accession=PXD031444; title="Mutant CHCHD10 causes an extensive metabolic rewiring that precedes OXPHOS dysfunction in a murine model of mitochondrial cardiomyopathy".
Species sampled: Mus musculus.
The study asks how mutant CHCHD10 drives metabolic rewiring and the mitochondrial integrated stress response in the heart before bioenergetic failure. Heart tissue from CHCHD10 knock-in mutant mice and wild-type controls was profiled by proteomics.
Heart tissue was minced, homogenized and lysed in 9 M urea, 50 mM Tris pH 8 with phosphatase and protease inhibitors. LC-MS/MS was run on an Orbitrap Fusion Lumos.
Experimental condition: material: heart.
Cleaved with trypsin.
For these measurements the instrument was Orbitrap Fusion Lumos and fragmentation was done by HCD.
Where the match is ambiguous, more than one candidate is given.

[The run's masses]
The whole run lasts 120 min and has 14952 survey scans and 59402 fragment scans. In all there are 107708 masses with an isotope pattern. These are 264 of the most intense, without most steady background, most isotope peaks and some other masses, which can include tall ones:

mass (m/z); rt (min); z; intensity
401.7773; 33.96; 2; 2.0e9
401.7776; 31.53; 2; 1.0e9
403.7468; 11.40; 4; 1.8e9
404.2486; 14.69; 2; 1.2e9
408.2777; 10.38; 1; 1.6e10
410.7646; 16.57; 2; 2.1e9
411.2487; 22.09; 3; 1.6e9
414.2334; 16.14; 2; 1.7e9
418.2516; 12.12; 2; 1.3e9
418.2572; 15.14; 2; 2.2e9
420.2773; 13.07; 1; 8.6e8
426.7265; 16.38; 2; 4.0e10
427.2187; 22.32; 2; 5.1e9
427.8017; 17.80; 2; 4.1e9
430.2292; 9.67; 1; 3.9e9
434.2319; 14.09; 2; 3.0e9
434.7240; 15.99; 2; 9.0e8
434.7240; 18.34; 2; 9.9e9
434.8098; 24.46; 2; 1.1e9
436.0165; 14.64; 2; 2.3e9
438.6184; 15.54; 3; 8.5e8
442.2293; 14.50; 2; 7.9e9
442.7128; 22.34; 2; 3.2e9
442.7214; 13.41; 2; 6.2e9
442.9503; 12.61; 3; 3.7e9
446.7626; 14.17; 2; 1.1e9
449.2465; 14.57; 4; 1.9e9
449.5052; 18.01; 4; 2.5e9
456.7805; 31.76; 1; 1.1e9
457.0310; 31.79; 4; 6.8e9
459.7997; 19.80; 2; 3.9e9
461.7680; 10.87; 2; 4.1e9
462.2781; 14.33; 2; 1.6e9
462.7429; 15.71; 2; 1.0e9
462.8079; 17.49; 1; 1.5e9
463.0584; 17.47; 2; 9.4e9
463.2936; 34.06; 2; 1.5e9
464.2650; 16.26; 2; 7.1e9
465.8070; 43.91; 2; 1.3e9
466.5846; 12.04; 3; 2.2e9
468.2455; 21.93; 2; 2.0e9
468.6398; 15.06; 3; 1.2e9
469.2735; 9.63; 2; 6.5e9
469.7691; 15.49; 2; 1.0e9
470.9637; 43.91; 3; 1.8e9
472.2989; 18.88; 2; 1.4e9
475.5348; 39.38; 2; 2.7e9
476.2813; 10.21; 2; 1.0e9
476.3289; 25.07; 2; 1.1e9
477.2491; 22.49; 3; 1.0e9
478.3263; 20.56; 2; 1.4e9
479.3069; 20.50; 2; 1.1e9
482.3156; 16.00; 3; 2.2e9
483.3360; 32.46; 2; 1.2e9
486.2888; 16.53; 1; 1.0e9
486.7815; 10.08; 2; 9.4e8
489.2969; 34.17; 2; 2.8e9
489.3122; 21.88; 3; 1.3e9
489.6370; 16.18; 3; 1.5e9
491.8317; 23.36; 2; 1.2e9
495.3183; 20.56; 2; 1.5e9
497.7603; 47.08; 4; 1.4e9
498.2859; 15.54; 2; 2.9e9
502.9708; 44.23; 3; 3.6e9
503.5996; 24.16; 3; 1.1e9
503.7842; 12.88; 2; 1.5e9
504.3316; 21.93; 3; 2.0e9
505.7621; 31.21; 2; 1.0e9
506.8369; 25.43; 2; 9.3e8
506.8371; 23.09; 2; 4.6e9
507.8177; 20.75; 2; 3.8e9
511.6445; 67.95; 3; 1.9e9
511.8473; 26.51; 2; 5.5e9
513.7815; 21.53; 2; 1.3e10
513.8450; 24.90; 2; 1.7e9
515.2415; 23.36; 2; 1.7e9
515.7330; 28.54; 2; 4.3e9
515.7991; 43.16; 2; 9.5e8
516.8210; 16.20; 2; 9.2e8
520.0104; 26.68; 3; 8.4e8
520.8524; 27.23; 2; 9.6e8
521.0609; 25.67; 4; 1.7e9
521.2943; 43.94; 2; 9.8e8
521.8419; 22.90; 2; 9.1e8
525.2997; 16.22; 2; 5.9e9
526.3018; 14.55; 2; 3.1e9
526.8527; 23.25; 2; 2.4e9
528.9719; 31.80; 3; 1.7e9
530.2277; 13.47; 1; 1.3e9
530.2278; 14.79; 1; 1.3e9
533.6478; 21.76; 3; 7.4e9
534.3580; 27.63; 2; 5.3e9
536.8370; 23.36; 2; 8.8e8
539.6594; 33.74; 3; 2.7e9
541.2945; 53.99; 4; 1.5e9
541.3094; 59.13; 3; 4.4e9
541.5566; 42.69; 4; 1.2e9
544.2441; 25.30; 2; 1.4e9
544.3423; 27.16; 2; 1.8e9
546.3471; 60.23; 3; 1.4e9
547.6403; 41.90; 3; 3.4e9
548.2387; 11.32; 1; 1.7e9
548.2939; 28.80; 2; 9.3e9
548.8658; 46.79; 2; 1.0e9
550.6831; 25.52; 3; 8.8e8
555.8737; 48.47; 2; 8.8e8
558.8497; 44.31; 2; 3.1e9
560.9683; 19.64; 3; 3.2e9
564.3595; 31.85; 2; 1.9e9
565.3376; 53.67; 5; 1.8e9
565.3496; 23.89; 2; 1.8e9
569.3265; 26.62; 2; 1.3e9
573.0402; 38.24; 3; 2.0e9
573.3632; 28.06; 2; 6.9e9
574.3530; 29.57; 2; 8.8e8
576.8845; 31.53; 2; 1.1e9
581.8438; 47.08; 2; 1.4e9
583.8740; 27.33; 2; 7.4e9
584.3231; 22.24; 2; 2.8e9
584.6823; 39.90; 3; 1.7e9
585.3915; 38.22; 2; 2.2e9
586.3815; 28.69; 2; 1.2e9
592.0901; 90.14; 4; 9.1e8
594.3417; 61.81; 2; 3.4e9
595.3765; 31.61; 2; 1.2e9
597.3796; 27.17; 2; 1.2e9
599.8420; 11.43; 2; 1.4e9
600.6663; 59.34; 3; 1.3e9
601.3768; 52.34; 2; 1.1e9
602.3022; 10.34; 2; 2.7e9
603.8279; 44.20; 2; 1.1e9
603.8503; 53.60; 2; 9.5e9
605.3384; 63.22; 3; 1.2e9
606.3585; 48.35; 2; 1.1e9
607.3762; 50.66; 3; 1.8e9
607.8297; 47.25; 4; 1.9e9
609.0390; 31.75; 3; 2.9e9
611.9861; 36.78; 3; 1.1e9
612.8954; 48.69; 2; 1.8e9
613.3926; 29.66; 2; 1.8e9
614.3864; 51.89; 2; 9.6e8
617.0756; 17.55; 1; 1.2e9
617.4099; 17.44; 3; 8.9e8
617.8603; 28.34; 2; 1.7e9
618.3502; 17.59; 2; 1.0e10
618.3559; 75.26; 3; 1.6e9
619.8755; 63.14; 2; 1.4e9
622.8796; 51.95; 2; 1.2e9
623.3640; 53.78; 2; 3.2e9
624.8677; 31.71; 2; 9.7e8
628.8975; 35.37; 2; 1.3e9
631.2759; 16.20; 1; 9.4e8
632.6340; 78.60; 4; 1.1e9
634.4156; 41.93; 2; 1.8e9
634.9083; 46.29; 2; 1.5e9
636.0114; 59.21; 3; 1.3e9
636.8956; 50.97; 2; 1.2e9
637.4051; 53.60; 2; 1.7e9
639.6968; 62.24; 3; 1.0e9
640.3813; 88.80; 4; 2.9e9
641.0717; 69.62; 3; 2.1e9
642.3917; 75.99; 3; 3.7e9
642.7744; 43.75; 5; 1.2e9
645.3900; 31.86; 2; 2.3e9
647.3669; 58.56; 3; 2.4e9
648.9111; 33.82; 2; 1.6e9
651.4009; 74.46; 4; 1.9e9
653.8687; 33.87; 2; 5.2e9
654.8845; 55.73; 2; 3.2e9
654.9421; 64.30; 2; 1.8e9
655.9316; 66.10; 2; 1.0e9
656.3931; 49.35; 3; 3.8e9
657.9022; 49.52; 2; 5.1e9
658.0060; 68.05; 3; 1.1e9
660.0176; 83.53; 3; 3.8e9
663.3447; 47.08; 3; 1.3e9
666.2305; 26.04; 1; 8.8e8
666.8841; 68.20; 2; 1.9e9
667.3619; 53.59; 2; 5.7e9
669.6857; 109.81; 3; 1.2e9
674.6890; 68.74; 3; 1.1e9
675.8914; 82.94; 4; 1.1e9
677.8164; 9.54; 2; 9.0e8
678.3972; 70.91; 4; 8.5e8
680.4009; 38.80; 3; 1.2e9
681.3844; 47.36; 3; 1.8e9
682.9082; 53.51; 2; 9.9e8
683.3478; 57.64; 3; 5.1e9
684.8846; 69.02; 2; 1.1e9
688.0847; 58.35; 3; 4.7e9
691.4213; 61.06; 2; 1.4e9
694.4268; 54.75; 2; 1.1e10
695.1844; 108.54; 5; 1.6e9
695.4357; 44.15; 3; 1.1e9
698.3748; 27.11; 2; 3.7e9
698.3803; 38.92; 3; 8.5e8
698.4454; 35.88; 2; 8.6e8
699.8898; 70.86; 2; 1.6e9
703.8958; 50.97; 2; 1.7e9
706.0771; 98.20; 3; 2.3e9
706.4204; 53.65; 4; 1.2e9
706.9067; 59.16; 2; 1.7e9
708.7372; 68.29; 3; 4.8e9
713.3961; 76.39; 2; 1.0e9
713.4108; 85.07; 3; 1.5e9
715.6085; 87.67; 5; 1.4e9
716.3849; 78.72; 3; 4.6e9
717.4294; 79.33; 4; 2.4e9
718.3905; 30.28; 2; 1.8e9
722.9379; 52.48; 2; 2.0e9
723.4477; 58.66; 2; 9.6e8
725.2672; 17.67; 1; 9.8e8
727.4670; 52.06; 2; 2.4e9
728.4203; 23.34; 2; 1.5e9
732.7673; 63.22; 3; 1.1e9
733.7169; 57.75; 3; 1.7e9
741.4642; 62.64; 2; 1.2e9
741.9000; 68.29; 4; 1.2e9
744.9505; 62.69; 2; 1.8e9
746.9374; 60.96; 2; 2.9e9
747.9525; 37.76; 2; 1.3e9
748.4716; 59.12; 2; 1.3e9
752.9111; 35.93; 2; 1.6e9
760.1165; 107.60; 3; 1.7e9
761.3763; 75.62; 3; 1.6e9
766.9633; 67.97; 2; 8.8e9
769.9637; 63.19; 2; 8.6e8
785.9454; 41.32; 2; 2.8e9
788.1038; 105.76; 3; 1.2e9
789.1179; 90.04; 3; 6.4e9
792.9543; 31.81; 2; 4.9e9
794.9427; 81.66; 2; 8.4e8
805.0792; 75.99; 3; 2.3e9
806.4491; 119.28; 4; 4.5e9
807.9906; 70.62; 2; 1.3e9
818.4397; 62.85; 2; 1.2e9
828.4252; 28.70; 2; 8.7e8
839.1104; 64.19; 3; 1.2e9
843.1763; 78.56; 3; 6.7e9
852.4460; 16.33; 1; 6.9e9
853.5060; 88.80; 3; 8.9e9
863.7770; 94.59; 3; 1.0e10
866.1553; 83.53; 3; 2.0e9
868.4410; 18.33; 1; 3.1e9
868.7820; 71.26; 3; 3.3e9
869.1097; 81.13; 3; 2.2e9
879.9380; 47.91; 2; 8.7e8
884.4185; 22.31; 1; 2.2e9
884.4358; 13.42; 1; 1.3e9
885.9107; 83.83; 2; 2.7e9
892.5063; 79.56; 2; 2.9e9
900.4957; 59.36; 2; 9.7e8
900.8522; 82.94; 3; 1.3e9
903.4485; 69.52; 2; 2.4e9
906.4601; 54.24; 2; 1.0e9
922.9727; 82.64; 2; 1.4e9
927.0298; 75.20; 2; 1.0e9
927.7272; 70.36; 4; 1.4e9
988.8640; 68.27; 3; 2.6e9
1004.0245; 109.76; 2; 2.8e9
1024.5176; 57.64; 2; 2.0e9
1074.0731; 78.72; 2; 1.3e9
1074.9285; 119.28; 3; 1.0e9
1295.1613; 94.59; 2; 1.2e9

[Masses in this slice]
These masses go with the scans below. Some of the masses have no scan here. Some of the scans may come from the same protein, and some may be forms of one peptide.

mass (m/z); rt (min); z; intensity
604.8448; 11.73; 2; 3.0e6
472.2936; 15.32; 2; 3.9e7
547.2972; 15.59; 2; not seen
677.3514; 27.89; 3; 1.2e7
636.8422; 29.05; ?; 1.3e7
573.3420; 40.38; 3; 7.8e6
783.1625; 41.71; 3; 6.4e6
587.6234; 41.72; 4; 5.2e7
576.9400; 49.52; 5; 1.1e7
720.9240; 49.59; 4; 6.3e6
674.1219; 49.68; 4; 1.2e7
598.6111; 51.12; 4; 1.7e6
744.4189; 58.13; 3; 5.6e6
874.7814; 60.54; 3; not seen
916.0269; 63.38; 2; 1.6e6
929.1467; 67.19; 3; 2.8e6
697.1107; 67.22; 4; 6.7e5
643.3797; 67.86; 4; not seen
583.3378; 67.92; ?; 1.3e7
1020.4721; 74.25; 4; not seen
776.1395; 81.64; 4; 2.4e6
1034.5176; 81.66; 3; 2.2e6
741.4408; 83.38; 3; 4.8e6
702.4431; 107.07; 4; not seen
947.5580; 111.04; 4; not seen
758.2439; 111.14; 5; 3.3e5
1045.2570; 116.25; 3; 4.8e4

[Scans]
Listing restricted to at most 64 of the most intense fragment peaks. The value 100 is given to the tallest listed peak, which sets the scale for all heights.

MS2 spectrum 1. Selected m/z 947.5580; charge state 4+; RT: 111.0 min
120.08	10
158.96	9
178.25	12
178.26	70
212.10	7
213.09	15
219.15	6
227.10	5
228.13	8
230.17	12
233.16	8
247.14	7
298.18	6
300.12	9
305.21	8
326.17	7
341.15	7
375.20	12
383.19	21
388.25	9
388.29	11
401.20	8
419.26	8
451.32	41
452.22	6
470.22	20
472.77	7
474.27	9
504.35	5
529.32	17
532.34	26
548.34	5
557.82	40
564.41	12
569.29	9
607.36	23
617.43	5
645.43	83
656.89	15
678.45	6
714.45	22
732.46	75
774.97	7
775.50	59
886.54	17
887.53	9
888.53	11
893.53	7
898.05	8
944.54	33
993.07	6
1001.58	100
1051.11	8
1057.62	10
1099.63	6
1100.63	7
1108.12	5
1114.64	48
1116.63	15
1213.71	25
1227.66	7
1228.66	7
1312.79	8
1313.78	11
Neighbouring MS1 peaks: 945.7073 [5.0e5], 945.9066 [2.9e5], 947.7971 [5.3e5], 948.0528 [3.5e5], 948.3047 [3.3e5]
Rank 1: (tmtpro)-NLISPDLGVVFLNVPENLK(tmtpro)DPEPNIK(tmtpro) (90%)
Source protein: Microtubule-associated protein 1B (Map1b, P14873)
Ions assigned: [(120.08, "F immonium"), (212.10, "internal-PN"), (213.09, "internal-PD"), (219.15, "internal-VF-CO"), (227.10, "internal-PE"), (228.13, "internal-LN"), (247.14, "internal-VF"), (298.18, "internal-ISP"), (300.12, "internal-SPD"), (305.21, "cleaved tag"), (326.17, "internal-PDL"), (341.15, "internal-PEN"), (375.20, "internal-FLN"), (383.19, "internal-PDLG"), (388.25, "y4++"), (419.26, "b1"), (451.32, "y1"), (474.27, "internal-VFLN"), (504.35, "a2"), (532.34, "b2"), (548.34, "internal-K(tmtpro)D"), (564.41, "y2"), (617.43, "a3"), (645.43, "b3"), (678.45, "y3"), (714.45, "b4-H2O"), (732.46, "b4"), (774.97, "y8++"), (775.50, "y4"), (886.54, "y5-H2O"), (888.53, "y10++"), (944.54, "b6"), (1051.11, "y13++"), (1057.62, "b7"), (1099.63, "y14-NH3++"), (1108.12, "y14++"), (1114.64, "b8"), (1116.63, "y7"), (1213.71, "b9"), (1312.79, "b10"), (1313.78, "b10 isotope")]

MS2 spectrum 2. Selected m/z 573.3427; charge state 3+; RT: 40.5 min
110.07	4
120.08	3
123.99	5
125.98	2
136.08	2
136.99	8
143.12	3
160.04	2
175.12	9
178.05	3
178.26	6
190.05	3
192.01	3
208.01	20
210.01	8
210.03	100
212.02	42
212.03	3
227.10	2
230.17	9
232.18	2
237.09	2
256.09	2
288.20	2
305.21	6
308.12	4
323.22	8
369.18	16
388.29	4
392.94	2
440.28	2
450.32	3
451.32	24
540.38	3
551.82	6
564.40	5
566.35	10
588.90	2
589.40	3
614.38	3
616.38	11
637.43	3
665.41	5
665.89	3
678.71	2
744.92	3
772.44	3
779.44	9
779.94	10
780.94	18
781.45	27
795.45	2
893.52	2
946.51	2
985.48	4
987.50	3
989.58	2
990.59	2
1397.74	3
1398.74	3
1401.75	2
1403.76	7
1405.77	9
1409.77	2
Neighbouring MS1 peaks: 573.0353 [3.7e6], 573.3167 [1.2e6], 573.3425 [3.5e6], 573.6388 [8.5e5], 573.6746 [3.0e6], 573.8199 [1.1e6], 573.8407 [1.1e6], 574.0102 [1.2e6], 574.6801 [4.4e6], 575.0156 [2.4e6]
Rank 1: unidentified

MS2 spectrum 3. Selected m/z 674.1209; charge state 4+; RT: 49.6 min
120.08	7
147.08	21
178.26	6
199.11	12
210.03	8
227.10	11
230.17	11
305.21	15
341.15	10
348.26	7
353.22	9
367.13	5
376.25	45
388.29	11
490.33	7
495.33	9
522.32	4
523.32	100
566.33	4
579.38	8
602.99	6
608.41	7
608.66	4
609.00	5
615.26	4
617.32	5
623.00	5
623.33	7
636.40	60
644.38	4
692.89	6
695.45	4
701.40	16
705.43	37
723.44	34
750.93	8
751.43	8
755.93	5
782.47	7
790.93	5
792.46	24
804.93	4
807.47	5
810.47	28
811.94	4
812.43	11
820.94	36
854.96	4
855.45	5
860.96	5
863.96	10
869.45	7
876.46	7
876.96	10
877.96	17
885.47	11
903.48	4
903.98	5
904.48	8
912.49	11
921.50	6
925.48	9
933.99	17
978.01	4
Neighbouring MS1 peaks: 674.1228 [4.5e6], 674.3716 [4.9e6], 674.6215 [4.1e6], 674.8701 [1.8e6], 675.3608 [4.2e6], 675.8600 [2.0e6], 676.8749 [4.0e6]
Rank 1: (tmtpro)-TLFGTNLASQFDGLSSNPSK(tmtpro) as its M+1 isotope (40%) or other (60%)
Source protein: Huntingtin (Htt, P42859), if the peptide is right
Ions assigned: [(120.08, "F immonium"), (305.21, "cleaved tag"), (695.45, "a4"), (705.43, "b4-H2O"), (723.44, "b4"), (812.43, "y13-H2O++"), (869.45, "y14-NH3++"), (877.96, "y14++"), (921.50, "b6-NH3")]

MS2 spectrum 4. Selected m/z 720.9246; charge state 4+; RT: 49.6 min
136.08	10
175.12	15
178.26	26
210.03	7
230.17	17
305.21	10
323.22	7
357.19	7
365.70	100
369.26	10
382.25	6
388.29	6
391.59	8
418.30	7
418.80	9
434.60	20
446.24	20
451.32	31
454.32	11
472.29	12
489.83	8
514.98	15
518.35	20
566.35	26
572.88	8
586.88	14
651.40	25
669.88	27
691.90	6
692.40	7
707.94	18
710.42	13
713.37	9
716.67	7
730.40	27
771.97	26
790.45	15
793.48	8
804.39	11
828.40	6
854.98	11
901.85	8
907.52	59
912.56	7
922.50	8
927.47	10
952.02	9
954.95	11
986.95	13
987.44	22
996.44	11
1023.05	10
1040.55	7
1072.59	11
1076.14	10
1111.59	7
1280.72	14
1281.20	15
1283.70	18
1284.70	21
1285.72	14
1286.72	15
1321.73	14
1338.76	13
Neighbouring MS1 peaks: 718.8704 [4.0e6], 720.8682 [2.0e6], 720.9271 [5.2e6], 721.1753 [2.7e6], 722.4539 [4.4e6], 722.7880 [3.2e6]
Rank 1: (tmtpro)-K(tmtpro)VAAGHELQPLAIVDQRPSSR (99%)
Source protein: Gap junction alpha-1 protein (Gja1, P23242)
Ions assigned: [(175.12, "y1"), (305.21, "cleaved tag"), (357.19, "y6-NH3++"), (365.70, "y6++"), (369.26, "b1++"), (391.59, "b6+++"), (418.80, "b2++"), (434.60, "b7+++"), (446.24, "y4"), (454.32, "b3++"), (472.29, "b8+++"), (489.83, "b4++"), (514.98, "b9+++"), (518.35, "b5++"), (586.88, "b6++"), (651.40, "b7++"), (669.88, "y12++"), (707.94, "b8++"), (713.37, "y6-NH3"), (716.67, "precursor-NH3++++"), (730.40, "y6"), (771.97, "b9++"), (790.45, "y14++"), (828.40, "y7-NH3"), (854.98, "y15++"), (912.56, "b12++"), (927.47, "y8-NH3"), (952.02, "y17++"), (1023.05, "y19++"), (1040.55, "y9-NH3"), (1072.59, "y20++"), (1076.14, "b15++"), (1111.59, "y10-NH3"), (1321.73, "y12-NH3"), (1338.76, "y12")]

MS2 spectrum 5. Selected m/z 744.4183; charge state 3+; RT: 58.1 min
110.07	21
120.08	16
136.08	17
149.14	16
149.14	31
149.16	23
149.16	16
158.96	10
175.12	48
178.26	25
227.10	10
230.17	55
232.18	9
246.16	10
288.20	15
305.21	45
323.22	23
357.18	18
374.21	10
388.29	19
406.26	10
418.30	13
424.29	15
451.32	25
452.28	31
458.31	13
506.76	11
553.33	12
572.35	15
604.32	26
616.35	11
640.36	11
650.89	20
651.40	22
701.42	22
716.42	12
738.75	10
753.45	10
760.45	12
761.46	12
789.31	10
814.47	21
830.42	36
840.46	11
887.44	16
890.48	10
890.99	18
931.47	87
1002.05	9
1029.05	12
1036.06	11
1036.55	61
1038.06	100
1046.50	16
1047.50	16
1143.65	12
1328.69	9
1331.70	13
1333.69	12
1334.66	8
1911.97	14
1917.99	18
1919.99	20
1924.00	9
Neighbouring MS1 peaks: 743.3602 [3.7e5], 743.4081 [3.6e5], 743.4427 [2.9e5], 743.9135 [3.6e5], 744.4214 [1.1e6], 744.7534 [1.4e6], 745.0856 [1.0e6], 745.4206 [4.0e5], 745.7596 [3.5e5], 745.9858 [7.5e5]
Rank 1: (tmtpro)-FTSIK(tmtpro)DTPEMVQAR (99%)
Source protein: Nebulin-related-anchoring protein (Nrap, Q80XB4)
Ions assigned: [(120.08, "F immonium"), (175.12, "y1"), (246.16, "y2"), (305.21, "cleaved tag"), (374.21, "y3"), (424.29, "a1"), (452.28, "b1"), (553.33, "b2"), (604.32, "y5"), (640.36, "b3"), (650.89, "b6++"), (651.40, "b6++ isotope"), (701.42, "b7++"), (753.45, "b4"), (814.47, "b9++"), (830.42, "y7"), (890.48, "y13++"), (890.99, "y13++ isotope"), (931.47, "y8"), (1046.50, "y9"), (1047.50, "y9 isotope")]

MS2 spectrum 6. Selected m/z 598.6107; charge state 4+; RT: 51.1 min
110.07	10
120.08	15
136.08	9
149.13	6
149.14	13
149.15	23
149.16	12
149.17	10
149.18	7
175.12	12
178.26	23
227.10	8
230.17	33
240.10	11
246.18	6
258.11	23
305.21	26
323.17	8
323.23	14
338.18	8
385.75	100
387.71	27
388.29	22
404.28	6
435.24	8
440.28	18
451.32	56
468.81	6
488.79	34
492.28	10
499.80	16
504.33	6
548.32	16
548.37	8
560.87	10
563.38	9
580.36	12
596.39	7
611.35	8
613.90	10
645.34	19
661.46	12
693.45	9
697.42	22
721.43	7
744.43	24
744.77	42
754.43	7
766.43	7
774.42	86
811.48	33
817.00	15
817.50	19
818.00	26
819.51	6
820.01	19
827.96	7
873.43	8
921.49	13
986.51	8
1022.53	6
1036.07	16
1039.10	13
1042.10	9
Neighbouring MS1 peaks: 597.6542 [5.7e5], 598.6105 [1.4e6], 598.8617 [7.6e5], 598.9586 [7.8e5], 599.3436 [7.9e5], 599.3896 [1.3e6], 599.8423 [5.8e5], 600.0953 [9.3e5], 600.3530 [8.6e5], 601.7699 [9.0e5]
Rank 1: (tmtpro)-K(tmtpro)AQALASDLDYRK(tmtpro) (99%)
Source protein: Nebulin-related-anchoring protein (Nrap, Q80XB4)
Ions assigned: [(136.08, "Y immonium"), (305.21, "cleaved tag"), (385.75, "y3++"), (451.32, "y1"), (468.81, "b3++"), (499.80, "y5++"), (504.33, "b4++"), (560.87, "b5++"), (596.39, "b6++"), (697.42, "b8++"), (811.48, "b10++"), (827.96, "y12++")]

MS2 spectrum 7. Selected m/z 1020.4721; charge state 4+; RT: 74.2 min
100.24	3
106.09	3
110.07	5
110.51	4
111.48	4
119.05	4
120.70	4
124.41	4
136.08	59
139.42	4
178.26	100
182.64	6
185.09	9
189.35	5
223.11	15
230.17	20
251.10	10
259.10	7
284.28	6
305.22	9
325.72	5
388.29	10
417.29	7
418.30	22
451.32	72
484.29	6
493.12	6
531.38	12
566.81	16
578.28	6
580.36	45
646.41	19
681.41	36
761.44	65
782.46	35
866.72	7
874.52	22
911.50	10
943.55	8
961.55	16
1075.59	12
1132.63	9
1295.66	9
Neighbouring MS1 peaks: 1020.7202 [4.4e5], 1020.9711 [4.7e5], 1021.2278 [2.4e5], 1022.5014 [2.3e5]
Rank 1: (tmtpro)-LLDDISNGYDDTEDGGHTLGDC(cam)SYSYETTEK(tmtpro) (90%)
Source protein: Microtubule-associated protein 1B (Map1b, P14873)
Ions assigned: [(110.07, "H immonium"), (136.08, "Y immonium"), (223.11, "internal-SY-CO"), (251.10, "internal-SY"), (259.10, "internal-SNG"), (305.22, "cleaved tag"), (418.30, "b1"), (451.32, "y1"), (531.38, "b2"), (580.36, "y2"), (646.41, "b3"), (681.41, "y3"), (761.44, "b4"), (782.46, "y4"), (874.52, "b5"), (911.50, "y5"), (961.55, "b6"), (1132.63, "b8")]

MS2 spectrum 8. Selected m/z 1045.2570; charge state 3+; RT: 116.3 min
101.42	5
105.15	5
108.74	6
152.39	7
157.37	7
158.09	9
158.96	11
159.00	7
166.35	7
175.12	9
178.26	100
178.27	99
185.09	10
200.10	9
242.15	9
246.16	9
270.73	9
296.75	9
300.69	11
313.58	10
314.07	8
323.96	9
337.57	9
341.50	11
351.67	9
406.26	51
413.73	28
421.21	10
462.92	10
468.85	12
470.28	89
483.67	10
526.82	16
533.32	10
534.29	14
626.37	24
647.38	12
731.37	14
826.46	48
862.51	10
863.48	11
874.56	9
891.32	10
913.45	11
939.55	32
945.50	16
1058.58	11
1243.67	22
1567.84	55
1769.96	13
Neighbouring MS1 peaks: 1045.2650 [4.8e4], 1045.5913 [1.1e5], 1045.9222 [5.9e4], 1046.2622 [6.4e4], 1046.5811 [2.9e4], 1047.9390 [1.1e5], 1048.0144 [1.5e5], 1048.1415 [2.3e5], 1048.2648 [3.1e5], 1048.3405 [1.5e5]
Rank 1: (tmtpro)-TPPPELLQALTTPGGLGQLTLVQEEAR (90%)
Source protein: Huntingtin (Htt, P42859)
Ions assigned: [(158.09, "y1-NH3"), (175.12, "y1"), (246.16, "y2"), (406.26, "b1"), (421.21, "internal-PPPE"), (534.29, "internal-PPPEL"), (647.38, "internal-PPPELL"), (731.37, "y6"), (826.46, "b5"), (939.55, "b6"), (945.50, "y8"), (1058.58, "y9"), (1243.67, "y11"), (1567.84, "y15")]

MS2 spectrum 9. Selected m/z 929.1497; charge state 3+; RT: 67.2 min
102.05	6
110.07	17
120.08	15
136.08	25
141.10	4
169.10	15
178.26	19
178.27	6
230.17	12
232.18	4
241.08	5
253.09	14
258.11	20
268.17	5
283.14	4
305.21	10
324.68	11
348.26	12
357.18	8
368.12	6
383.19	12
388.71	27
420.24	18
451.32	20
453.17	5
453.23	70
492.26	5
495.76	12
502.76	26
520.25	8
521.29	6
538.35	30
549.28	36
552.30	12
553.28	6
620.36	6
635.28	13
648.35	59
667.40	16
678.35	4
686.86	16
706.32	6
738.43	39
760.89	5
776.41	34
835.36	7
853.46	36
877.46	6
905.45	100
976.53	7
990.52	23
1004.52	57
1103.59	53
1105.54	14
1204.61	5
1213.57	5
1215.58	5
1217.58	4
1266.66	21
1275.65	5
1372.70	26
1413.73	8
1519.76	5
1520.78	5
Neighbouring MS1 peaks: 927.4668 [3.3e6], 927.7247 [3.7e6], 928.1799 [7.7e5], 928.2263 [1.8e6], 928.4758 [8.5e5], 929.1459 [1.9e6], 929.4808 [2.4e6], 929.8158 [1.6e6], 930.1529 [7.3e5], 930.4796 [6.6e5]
Rank 1: (tmtpro)-DEVQEVVYFPAVDHDAESK(tmtpro) (99%)
Source protein: Secernin-1 (Scrn1, Q9CZC8)
Ions assigned: [(102.05, "E immonium"), (110.07, "H immonium"), (120.08, "F immonium"), (136.08, "Y immonium"), (141.10, "internal-PA-CO"), (169.10, "internal-PA"), (253.09, "internal-DH"), (258.11, "internal-QE"), (268.17, "internal-PAV"), (305.21, "cleaved tag"), (357.18, "internal-EVQ"), (368.12, "internal-DHD"), (383.19, "internal-PAVD"), (420.24, "b1"), (451.32, "y1"), (453.17, "internal-HDAE"), (495.76, "y6++"), (520.25, "internal-PAVDH"), (521.29, "a2"), (538.35, "y2"), (549.28, "b2"), (553.28, "y7++"), (620.36, "a3"), (635.28, "internal-PAVDHD"), (648.35, "b3"), (667.40, "y3"), (678.35, "y10-NH3++"), (686.86, "y10++"), (738.43, "y4"), (776.41, "b4"), (853.46, "y5"), (877.46, "a5"), (905.45, "b5"), (976.53, "a6"), (990.52, "y6"), (1004.52, "b6"), (1103.59, "b7"), (1105.54, "y7"), (1204.61, "y8"), (1266.66, "b8"), (1275.65, "y9"), (1372.70, "y10"), (1413.73, "b9"), (1519.76, "y11"), (1520.78, "y11 isotope")]

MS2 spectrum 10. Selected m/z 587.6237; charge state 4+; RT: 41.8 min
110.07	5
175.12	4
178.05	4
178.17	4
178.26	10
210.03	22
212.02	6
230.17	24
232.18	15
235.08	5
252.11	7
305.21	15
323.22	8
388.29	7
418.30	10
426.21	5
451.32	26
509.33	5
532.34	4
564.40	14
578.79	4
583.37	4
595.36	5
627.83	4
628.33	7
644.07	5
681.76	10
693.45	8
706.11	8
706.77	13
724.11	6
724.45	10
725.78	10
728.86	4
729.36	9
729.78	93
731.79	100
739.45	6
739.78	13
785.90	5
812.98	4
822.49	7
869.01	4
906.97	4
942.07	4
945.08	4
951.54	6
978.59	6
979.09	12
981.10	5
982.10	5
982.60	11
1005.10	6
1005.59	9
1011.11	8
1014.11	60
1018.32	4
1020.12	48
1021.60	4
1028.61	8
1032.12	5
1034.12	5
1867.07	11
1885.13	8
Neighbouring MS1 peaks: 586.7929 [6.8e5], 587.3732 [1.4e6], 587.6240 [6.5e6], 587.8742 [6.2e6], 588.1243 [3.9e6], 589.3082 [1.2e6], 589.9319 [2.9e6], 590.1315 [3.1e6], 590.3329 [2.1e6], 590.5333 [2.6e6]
Rank 1: (tmtpro)-LNK(tmtpro)K(tmtpro)EEELK(tmtpro) (90%)
Source protein: Gap junction alpha-1 protein (Gja1, P23242)
Ions assigned: [(305.21, "cleaved tag"), (418.30, "b1"), (451.32, "y1"), (509.33, "b5+++"), (532.34, "b2"), (564.40, "y2"), (583.37, "precursor-NH3++++"), (595.36, "b7+++"), (644.07, "y8+++"), (693.45, "y3"), (822.49, "y4"), (951.54, "y5")]

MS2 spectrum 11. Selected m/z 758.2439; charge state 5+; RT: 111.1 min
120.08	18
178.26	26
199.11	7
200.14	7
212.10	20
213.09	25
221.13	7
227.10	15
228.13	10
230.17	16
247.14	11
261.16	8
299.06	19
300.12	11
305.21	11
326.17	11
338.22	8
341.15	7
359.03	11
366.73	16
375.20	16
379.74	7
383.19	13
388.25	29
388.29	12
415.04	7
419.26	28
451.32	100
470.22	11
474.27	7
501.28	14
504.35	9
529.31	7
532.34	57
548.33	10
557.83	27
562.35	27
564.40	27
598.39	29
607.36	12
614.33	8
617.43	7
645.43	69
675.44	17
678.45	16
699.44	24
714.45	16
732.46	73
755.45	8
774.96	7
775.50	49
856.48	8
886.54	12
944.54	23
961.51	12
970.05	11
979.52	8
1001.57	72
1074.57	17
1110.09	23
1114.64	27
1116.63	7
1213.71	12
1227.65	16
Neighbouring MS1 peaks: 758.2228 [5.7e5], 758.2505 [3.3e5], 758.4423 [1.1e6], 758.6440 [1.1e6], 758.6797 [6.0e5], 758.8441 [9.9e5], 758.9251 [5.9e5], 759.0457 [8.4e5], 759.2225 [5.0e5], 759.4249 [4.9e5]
Same neutral mass as scan 1, in a different charge state and at about the same time. Shared peaks include scan 1's b9, y1, y2, y3, y4, y4++, y7 and y8++.
Rank 1: (tmtpro)-NLISPDLGVVFLNVPENLK(tmtpro)DPEPNIK(tmtpro) (99%)
Source protein: Microtubule-associated protein 1B (Map1b, P14873)
Ions assigned: [(120.08, "F immonium"), (199.11, "internal-PE-CO"), (200.14, "internal-LN-CO"), (212.10, "internal-PN"), (213.09, "internal-PD"), (227.10, "internal-PE"), (228.13, "internal-LN"), (247.14, "internal-VF"), (261.16, "internal-FL"), (300.12, "internal-SPD"), (305.21, "cleaved tag"), (326.17, "internal-PDL"), (341.15, "internal-PEN"), (375.20, "internal-FLN"), (379.74, "y4-NH3++"), (383.19, "internal-PDLG"), (388.25, "y4++"), (419.26, "b1"), (451.32, "y1"), (474.27, "internal-VFLN"), (504.35, "a2"), (532.34, "b2"), (548.33, "internal-K(tmtpro)D"), (564.40, "y2"), (617.43, "a3"), (645.43, "b3"), (678.45, "y3"), (714.45, "b4-H2O"), (732.46, "b4"), (774.96, "y8++"), (775.50, "y4"), (886.54, "y5-H2O"), (944.54, "b6"), (1001.57, "y12++"), (1114.64, "b8"), (1116.63, "y7"), (1213.71, "b9")]

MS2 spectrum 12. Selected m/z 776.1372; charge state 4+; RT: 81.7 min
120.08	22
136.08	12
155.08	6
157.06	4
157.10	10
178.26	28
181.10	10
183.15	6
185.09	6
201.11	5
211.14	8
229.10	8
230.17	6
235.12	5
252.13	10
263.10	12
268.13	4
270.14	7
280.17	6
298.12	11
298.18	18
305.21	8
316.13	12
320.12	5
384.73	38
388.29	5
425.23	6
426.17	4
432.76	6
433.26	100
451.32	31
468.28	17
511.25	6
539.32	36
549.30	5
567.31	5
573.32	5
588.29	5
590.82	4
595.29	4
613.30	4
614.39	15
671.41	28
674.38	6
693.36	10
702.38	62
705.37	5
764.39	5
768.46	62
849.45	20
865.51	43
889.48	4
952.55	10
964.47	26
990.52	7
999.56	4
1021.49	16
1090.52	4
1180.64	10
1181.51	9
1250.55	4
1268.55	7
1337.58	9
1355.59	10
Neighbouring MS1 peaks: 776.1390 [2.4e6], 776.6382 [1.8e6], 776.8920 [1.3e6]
Rank 1: (tmtpro)-YAYFN(deam)GC(cam)SSPTAPLSPMSPPGYK(tmtpro) (99%)
Source protein: Gap junction alpha-1 protein (Gja1, P23242)
Ions assigned: [(120.08, "F immonium"), (136.08, "Y immonium"), (155.08, "internal-PG"), (157.10, "internal-SP-CO"), (183.15, "internal-PL-CO"), (185.09, "internal-SP"), (201.11, "internal-PM-CO"), (211.14, "internal-PL"), (229.10, "internal-PM"), (252.13, "internal-PPG"), (263.10, "internal-FN(deam)"), (270.14, "internal-PTA"), (280.17, "internal-PLS-H2O"), (298.12, "internal-SPM-H2O"), (298.18, "internal-PLS"), (305.21, "cleaved tag"), (316.13, "internal-SPM"), (320.12, "internal-FN(deam)G"), (384.73, "y4++"), (426.17, "internal-YFN(deam)"), (433.26, "y5++"), (451.32, "y1"), (468.28, "b1"), (539.32, "b2"), (567.31, "internal-PTAPLS"), (590.82, "y8++"), (613.30, "internal-PLSPMS"), (614.39, "y2"), (671.41, "y3"), (674.38, "a3"), (702.38, "b3"), (768.46, "y4"), (849.45, "b4"), (865.51, "y5"), (952.55, "y6"), (964.47, "b5"), (1021.49, "b6"), (1180.64, "y8"), (1250.55, "b8-H2O"), (1337.58, "b9-H2O"), (1355.59, "b9")]

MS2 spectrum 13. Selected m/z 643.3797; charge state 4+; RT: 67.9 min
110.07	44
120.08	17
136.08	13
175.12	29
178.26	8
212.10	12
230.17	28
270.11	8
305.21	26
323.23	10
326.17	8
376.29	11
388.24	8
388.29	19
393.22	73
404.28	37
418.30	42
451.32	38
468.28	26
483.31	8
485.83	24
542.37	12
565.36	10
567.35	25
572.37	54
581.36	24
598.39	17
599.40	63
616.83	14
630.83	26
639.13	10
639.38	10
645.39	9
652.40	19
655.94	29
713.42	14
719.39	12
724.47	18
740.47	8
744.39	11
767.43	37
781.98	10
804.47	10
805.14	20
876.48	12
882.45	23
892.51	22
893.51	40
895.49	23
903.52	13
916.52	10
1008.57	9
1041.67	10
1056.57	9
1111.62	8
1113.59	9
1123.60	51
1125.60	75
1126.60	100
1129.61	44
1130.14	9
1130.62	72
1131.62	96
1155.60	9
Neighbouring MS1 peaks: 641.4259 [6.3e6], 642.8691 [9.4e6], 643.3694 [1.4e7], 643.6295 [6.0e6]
Rank 1: (tmtpro)-YIADQLDHLNISK(tmtpro)K(tmtpro) (90%)
Source protein: Large ribosomal subunit protein mL63 (Mrpl57, Q9CQF8)
Ions assigned: [(110.07, "H immonium"), (136.08, "Y immonium"), (305.21, "cleaved tag"), (451.32, "y1"), (468.28, "b1"), (483.31, "y7+++"), (485.83, "y3++"), (542.37, "y4++"), (581.36, "b2"), (599.40, "y5++"), (630.83, "b8++"), (639.13, "precursor-NH3++++"), (639.38, "precursor-NH3++++ isotope"), (652.40, "b3"), (655.94, "y6++"), (724.47, "y7++"), (744.39, "b10++"), (767.43, "b4"), (781.98, "y8++"), (895.49, "b5"), (1008.57, "b6"), (1123.60, "b7")]

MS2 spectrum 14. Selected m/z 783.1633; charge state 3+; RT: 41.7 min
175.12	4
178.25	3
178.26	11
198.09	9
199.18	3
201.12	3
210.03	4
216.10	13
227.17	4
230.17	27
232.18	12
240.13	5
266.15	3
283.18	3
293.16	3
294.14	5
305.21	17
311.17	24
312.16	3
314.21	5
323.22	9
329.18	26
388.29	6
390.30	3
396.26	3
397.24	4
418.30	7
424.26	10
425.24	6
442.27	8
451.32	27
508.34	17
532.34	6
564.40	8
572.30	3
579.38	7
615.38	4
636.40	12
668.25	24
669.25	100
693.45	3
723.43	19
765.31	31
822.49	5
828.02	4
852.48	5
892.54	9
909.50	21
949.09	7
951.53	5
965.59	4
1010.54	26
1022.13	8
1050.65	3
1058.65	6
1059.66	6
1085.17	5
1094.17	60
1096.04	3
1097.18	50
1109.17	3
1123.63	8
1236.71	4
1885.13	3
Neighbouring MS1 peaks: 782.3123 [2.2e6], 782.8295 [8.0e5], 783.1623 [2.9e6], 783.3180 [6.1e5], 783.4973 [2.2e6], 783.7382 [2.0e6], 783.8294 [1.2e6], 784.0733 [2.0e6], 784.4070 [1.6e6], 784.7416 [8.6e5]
The same neutral mass as scan 10, at another charge and at about the same time. Shared peaks include scan 10's b1, b2, y1, y2, y3, y4 and y5.
Rank 1: (tmtpro)-LNK(tmtpro)K(tmtpro)EEELK(tmtpro) (90%)
Source protein: Gap junction alpha-1 protein (Gja1, P23242)
Ions assigned: [(305.21, "cleaved tag"), (390.30, "a1"), (418.30, "b1"), (451.32, "y1"), (532.34, "b2"), (564.40, "y2"), (693.45, "y3"), (822.49, "y4"), (828.02, "b6++"), (892.54, "b7++"), (949.09, "b8++"), (951.53, "y5"), (965.59, "y8++")]

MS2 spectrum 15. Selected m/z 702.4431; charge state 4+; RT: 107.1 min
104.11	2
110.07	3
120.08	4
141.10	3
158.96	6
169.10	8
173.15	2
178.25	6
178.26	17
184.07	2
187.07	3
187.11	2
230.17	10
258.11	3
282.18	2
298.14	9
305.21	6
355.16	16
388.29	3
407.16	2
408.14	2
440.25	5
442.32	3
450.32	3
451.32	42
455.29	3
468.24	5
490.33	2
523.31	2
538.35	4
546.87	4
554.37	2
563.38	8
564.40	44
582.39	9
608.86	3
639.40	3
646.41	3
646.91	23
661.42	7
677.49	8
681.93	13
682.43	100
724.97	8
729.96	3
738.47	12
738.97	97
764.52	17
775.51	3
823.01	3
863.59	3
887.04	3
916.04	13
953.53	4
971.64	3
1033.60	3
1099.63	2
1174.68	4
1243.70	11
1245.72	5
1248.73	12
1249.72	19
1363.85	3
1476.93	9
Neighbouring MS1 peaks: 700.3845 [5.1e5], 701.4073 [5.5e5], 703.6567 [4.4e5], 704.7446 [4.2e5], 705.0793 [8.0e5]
Rank 1: (tmtpro)-K(tmtpro)IEIAEAIPAEGLVSILK(tmtpro) (99%)
Source protein: Consortin (Cnst, Q8CBC4)
Ions assigned: [(141.10, "internal-PA-CO"), (169.10, "internal-PA"), (187.07, "internal-EG"), (187.11, "internal-VS"), (258.11, "internal-AEG"), (282.18, "internal-AIP"), (298.14, "internal-PAE"), (305.21, "cleaved tag"), (355.16, "internal-PAEG"), (451.32, "y1"), (468.24, "internal-PAEGL"), (490.33, "b3++"), (538.35, "b4-NH3++"), (546.87, "b4++"), (564.40, "y2"), (582.39, "b5++"), (646.91, "b6++"), (677.49, "y3"), (682.43, "b7++"), (729.96, "b8-H2O++"), (738.97, "b8++"), (764.52, "y4"), (823.01, "b10++"), (863.59, "y5"), (916.04, "b12++"), (1363.85, "b7"), (1476.93, "b8")]

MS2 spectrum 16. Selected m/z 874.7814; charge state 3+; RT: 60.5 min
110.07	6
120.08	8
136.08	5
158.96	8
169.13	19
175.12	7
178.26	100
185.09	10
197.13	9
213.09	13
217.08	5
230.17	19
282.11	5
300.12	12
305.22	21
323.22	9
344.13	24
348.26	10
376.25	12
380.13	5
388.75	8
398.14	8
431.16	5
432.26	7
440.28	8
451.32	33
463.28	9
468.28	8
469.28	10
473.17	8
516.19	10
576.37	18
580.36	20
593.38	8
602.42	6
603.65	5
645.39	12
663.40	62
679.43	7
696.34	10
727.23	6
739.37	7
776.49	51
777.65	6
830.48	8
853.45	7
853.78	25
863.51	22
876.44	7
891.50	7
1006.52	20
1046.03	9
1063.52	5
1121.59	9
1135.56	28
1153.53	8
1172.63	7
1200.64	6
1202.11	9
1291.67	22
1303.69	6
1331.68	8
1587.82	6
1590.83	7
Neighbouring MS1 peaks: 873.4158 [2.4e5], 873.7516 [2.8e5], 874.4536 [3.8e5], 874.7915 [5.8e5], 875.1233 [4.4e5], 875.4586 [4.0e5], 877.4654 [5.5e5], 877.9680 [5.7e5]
Rank 1: (tmtpro)-ASLSPMDEPVPDSESPVEK(tmtpro) (90%)
Source protein: Microtubule-associated protein 1B (Map1b, P14873)
Ions assigned: [(169.13, "internal-PV-CO"), (185.09, "internal-SP"), (197.13, "internal-PV"), (213.09, "internal-PD"), (217.08, "internal-SE"), (282.11, "internal-PDS-H2O"), (300.12, "internal-PDS"), (305.22, "cleaved tag"), (344.13, "internal-PMD"), (348.26, "a1"), (376.25, "b1"), (388.75, "y4++"), (431.16, "internal-SPMD"), (432.26, "y5++"), (451.32, "y1"), (463.28, "b2"), (473.17, "internal-PMDE"), (516.19, "internal-PDSES"), (576.37, "b3"), (580.36, "y2"), (645.39, "b4-H2O"), (663.40, "b4"), (679.43, "y3"), (776.49, "y4"), (863.51, "y5"), (891.50, "b6"), (1006.52, "b7"), (1135.56, "b8"), (1291.67, "y9"), (1303.69, "a10"), (1331.68, "b10")]

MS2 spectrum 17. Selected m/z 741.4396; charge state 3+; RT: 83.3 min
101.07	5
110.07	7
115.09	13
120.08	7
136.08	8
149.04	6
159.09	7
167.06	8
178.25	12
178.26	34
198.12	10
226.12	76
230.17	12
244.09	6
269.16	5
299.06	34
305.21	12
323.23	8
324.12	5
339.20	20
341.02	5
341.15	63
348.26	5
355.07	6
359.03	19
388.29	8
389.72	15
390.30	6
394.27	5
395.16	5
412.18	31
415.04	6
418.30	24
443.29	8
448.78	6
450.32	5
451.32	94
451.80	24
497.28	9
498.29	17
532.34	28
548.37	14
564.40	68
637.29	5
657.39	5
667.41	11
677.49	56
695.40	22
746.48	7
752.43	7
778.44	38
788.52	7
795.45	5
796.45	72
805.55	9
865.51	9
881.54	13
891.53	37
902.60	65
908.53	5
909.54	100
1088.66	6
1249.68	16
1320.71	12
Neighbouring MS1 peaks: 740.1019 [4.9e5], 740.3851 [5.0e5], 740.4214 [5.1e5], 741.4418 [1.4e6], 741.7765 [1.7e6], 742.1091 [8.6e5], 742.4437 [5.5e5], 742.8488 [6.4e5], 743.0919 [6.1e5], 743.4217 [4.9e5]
Rank 1: (tmtpro)-LNYTLPQDAPQLLK(tmtpro) (99%)
Source protein: Nebulin-related-anchoring protein (Nrap, Q80XB4)
Ions assigned: [(101.07, "Q immonium"), (136.08, "Y immonium"), (198.12, "internal-PQ-CO"), (226.12, "internal-PQ"), (244.09, "internal-QD"), (305.21, "cleaved tag"), (339.20, "internal-LPQ"), (341.15, "internal-PQD"), (390.30, "a1"), (412.18, "internal-PQDA"), (418.30, "b1"), (443.29, "y5-NH3++"), (451.32, "y1"), (451.80, "y5++"), (532.34, "b2"), (564.40, "y2"), (637.29, "internal-PQDAPQ"), (657.39, "y9++"), (667.41, "a3"), (677.49, "y3"), (695.40, "b3"), (778.44, "b4-H2O"), (788.52, "y4-NH3"), (796.45, "b4"), (805.55, "y4"), (881.54, "a5"), (891.53, "b5-H2O"), (902.60, "y5"), (909.54, "b5"), (1088.66, "y7"), (1249.68, "b8"), (1320.71, "b9")]

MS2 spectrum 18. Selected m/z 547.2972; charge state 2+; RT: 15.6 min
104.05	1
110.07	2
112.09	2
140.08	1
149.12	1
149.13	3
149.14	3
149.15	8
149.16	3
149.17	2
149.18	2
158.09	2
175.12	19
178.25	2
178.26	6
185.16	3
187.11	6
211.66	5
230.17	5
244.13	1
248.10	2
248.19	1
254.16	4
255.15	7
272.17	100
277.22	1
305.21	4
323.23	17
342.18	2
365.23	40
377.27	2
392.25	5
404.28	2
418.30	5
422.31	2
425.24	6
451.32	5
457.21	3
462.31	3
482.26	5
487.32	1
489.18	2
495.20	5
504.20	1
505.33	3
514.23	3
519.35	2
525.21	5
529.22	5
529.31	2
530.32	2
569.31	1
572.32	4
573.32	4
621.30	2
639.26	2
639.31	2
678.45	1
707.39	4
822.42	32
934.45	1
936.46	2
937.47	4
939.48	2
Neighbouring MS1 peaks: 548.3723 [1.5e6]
Rank 1: (tmtpro)-SISDDPR (70%) or other (30%)
Source protein: Nebulin-related-anchoring protein (Nrap, Q80XB4), if the peptide is right
Ions assigned: [(112.09, "R-NH3 immonium"), (158.09, "y1-NH3"), (175.12, "y1"), (254.16, "y2-H2O"), (255.15, "y2-NH3"), (272.17, "y2"), (305.21, "cleaved tag"), (392.25, "b1"), (487.32, "b2-H2O"), (505.33, "b2"), (707.39, "b4"), (822.42, "b5")]

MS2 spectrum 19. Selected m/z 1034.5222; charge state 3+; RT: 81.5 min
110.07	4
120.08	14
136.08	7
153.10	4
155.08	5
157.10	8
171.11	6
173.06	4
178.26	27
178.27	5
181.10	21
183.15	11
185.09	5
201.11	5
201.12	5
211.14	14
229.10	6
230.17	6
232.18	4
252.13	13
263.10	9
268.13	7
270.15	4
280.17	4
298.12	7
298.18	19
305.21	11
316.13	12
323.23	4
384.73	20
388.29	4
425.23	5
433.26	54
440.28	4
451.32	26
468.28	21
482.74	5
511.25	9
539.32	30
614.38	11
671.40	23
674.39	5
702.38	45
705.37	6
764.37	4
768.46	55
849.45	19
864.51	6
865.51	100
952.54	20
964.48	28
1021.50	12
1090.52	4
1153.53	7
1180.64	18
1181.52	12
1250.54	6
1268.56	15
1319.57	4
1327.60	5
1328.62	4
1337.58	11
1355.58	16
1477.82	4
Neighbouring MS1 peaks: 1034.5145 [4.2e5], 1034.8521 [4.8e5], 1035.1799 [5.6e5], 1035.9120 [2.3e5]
Same neutral mass as scan 12, at another charge and at about the same time. The peaks in common include that scan's y2, y3, y4, y4++, y5, y5++, y6 and y8.
Rank 1: (tmtpro)-YAYFN(deam)GC(cam)SSPTAPLSPMSPPGYK(tmtpro) (90%)
Source protein: Gap junction alpha-1 protein (Gja1, P23242)
Ions assigned: [(120.08, "F immonium"), (136.08, "Y immonium"), (155.08, "internal-PG"), (157.10, "internal-SP-CO"), (173.06, "internal-N(deam)G"), (183.15, "internal-PL-CO"), (185.09, "internal-SP"), (201.11, "internal-PM-CO"), (201.12, "internal-LS"), (211.14, "internal-PL"), (229.10, "internal-PM"), (252.13, "internal-PPG"), (263.10, "internal-FN(deam)"), (270.15, "internal-PTA"), (280.17, "internal-PLS-H2O"), (298.12, "internal-SPM-H2O"), (298.18, "internal-PLS"), (305.21, "cleaved tag"), (316.13, "internal-SPM"), (384.73, "y4++"), (433.26, "y5++"), (440.28, "a1"), (451.32, "y1"), (468.28, "b1"), (539.32, "b2"), (614.38, "y2"), (671.40, "y3"), (674.39, "a3"), (702.38, "b3"), (768.46, "y4"), (849.45, "b4"), (865.51, "y5"), (952.54, "y6"), (964.48, "b5"), (1021.50, "b6"), (1153.53, "a7"), (1180.64, "y8"), (1181.52, "b7"), (1250.54, "b8-H2O"), (1268.56, "b8"), (1327.60, "a9"), (1337.58, "b9-H2O"), (1355.58, "b9")]

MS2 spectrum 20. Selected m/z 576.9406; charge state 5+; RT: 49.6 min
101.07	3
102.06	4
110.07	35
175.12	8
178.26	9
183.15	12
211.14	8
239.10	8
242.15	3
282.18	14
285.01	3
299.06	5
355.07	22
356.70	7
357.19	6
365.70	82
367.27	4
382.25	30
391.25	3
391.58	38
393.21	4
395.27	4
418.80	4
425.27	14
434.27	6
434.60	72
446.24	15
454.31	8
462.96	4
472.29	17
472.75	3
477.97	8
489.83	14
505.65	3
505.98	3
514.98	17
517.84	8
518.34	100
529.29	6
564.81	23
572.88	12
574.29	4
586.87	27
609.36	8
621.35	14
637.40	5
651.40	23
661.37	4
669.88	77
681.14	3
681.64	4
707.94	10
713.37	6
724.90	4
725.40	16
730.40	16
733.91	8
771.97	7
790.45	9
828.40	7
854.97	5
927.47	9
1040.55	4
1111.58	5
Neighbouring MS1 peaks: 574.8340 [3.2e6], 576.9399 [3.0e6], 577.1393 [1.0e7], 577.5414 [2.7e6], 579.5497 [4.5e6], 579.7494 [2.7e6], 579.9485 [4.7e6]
The same neutral mass as scan 4, at another charge and at about the same time. The peaks in common include scan 4's b9+++, y1, y4, y6, y6++, y12++, y14++ and y15++.
Rank 1: (tmtpro)-K(tmtpro)VAAGHELQPLAIVDQRPSSR (99%)
Source protein: Gap junction alpha-1 protein (Gja1, P23242)
Ions assigned: [(101.07, "Q immonium"), (102.06, "E immonium"), (110.07, "H immonium"), (175.12, "y1"), (183.15, "internal-PL-CO"), (211.14, "internal-PL"), (242.15, "internal-LQ"), (282.18, "internal-PLA"), (356.70, "y6-H2O++"), (357.19, "y6-NH3++"), (365.70, "y6++"), (391.58, "b6+++"), (395.27, "internal-PLAI"), (418.80, "b2++"), (434.60, "b7+++"), (446.24, "y4"), (454.31, "b3++"), (472.29, "b8+++"), (472.75, "y8++"), (489.83, "b4++"), (514.98, "b9+++"), (518.34, "b5++"), (529.29, "y9++"), (564.81, "y10++"), (586.87, "b6++"), (609.36, "internal-PLAIVD"), (621.35, "y11++"), (651.40, "b7++"), (661.37, "y12-NH3++"), (669.88, "y12++"), (707.94, "b8++"), (713.37, "y6-NH3"), (724.90, "y13-H2O++"), (725.40, "y13-NH3++"), (730.40, "y6"), (733.91, "y13++"), (771.97, "b9++"), (790.45, "y14++"), (828.40, "y7-NH3"), (854.97, "y15++"), (927.47, "y8-NH3"), (1040.55, "y9-NH3"), (1111.58, "y10-NH3")]

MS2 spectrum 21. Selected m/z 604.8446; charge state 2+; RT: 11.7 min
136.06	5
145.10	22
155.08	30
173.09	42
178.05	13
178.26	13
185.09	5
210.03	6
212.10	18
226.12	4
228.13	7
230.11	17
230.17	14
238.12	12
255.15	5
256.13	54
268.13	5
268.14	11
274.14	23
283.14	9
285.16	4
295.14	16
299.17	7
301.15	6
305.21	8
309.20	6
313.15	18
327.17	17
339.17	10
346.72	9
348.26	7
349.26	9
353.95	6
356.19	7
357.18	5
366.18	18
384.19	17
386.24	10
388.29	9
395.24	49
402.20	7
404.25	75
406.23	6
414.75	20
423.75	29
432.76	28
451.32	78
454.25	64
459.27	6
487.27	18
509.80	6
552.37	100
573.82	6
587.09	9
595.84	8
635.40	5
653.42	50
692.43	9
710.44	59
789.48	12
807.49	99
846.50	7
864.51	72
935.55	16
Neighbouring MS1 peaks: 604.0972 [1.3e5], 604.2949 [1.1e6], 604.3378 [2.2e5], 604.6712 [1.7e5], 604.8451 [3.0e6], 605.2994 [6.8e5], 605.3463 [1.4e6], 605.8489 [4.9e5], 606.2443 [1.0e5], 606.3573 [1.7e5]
Rank 1: TATAGPGTTK(tmtpro) (99%)
Source protein: Microtubule-associated protein 1B (Map1b, P14873)
Ions assigned: [(145.10, "a2"), (155.08, "b2-H2O"), (173.09, "b2"), (212.10, "internal-GPG"), (226.12, "internal-AGP"), (230.11, "internal-TAG"), (256.13, "b3-H2O"), (274.14, "b3"), (283.14, "internal-AGPG"), (301.15, "internal-ATAG"), (305.21, "cleaved tag"), (313.15, "internal-GPGT"), (327.17, "b4-H2O"), (357.18, "internal-PGTT"), (384.19, "b5-H2O"), (395.24, "y5-H2O++"), (402.20, "b5"), (404.25, "y5++"), (423.75, "y6-H2O++"), (432.76, "y6++"), (451.32, "y1"), (459.27, "y7-H2O++"), (509.80, "y8-H2O++"), (552.37, "y2"), (595.84, "precursor-H2O++"), (635.40, "y3-H2O"), (653.42, "y3"), (692.43, "y4-H2O"), (710.44, "y4"), (789.48, "y5-H2O"), (807.49, "y5"), (846.50, "y6-H2O"), (864.51, "y6"), (935.55, "y7")]

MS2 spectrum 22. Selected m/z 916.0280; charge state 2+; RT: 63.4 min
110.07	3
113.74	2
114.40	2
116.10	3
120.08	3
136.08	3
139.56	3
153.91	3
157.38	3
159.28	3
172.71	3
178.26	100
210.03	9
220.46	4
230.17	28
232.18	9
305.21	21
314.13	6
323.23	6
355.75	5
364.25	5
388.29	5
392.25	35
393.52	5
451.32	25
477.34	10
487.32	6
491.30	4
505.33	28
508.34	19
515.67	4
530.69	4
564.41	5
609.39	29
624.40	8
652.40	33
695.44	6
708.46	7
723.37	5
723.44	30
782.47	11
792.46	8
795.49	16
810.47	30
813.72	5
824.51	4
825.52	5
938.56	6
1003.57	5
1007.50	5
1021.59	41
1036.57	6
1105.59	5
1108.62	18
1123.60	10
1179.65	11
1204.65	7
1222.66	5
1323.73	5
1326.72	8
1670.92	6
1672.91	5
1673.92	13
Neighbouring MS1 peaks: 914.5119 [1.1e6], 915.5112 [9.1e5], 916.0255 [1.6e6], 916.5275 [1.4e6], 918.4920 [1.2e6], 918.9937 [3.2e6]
Rank 1: (tmtpro)-SIFASPESVTGK(tmtpro) (99%)
Source protein: Survival of motor neuron-related-splicing factor 30 (Smndc1, Q8BGT7)
Ions assigned: [(120.08, "F immonium"), (305.21, "cleaved tag"), (314.13, "internal-SPE"), (364.25, "a1"), (392.25, "b1"), (451.32, "y1"), (477.34, "a2"), (487.32, "b2-H2O"), (505.33, "b2"), (508.34, "y2"), (609.39, "y3"), (624.40, "a3"), (652.40, "b3"), (695.44, "a4"), (708.46, "y4"), (723.44, "b4"), (782.47, "a5"), (792.46, "b5-H2O"), (795.49, "y5"), (810.47, "b5"), (1003.57, "y7-H2O"), (1021.59, "y7"), (1036.57, "b7"), (1105.59, "b8-H2O"), (1108.62, "y8"), (1123.60, "b8"), (1179.65, "y9"), (1204.65, "b9-H2O"), (1222.66, "b9"), (1326.72, "y10")]

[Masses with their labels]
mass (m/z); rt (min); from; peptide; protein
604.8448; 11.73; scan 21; TATAGPGTTK(tmtpro); Map1b
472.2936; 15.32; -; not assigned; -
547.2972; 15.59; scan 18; (tmtpro)-SISDDPR (uncertain); Nrap, if the peptide is right
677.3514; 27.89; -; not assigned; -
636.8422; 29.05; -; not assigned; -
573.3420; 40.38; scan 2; not assigned; -
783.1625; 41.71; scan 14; (tmtpro)-LNK(tmtpro)K(tmtpro)EEELK(tmtpro); Gja1
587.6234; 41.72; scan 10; (tmtpro)-LNK(tmtpro)K(tmtpro)EEELK(tmtpro); Gja1
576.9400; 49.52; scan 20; (tmtpro)-K(tmtpro)VAAGHELQPLAIVDQRPSSR; Gja1
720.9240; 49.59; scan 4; (tmtpro)-K(tmtpro)VAAGHELQPLAIVDQRPSSR; Gja1
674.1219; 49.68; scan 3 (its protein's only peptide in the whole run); (tmtpro)-TLFGTNLASQFDGLSSNPSK(tmtpro) as its M+1 isotope (only a guess); Htt, if the peptide is right (rests on one peptide)
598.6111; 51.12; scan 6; (tmtpro)-K(tmtpro)AQALASDLDYRK(tmtpro); Nrap
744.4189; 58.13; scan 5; (tmtpro)-FTSIK(tmtpro)DTPEMVQAR; Nrap
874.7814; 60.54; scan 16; (tmtpro)-ASLSPMDEPVPDSESPVEK(tmtpro); Map1b
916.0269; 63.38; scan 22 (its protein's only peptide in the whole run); (tmtpro)-SIFASPESVTGK(tmtpro); Smndc1 (rests on one peptide)
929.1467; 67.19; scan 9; (tmtpro)-DEVQEVVYFPAVDHDAESK(tmtpro); Scrn1
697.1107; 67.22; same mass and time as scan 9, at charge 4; (tmtpro)-DEVQEVVYFPAVDHDAESK(tmtpro); Scrn1
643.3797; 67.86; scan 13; (tmtpro)-YIADQLDHLNISK(tmtpro)K(tmtpro); Mrpl57
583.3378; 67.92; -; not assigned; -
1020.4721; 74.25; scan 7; (tmtpro)-LLDDISNGYDDTEDGGHTLGDC(cam)SYSYETTEK(tmtpro); Map1b
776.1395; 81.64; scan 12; (tmtpro)-YAYFN(deam)GC(cam)SSPTAPLSPMSPPGYK(tmtpro); Gja1
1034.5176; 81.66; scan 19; (tmtpro)-YAYFN(deam)GC(cam)SSPTAPLSPMSPPGYK(tmtpro); Gja1
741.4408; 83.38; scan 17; (tmtpro)-LNYTLPQDAPQLLK(tmtpro); Nrap
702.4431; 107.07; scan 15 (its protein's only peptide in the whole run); (tmtpro)-K(tmtpro)IEIAEAIPAEGLVSILK(tmtpro); Cnst (rests on one peptide)
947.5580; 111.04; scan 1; (tmtpro)-NLISPDLGVVFLNVPENLK(tmtpro)DPEPNIK(tmtpro); Map1b
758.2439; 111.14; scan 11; (tmtpro)-NLISPDLGVVFLNVPENLK(tmtpro)DPEPNIK(tmtpro); Map1b
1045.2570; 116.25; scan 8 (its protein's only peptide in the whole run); (tmtpro)-TPPPELLQALTTPGGLGQLTLVQEEAR; Htt (rests on one peptide)

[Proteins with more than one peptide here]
- Scans 1, 7, 11, 16 and 21: 4 peptides of Microtubule-associated protein 1B (Map1b, P14873). These scans cover residues 348-373, 1370-1388, 1979-2009 and 2330-2339 of its 2464 residues.
- Scans 4, 10, 12, 14, 19 and 20: 3 peptides of Gap junction alpha-1 protein (Gja1, P23242). These scans cover residues 106-114, 265-287 and 346-366 of its 382 residues.
- Scans 5, 6 and 17: 3 peptides of Nebulin-related-anchoring protein (Nrap, Q80XB4). These scans cover residues 518-531, 639-651 and 967-980 of its 1728 residues. Scan 18 may belong here too.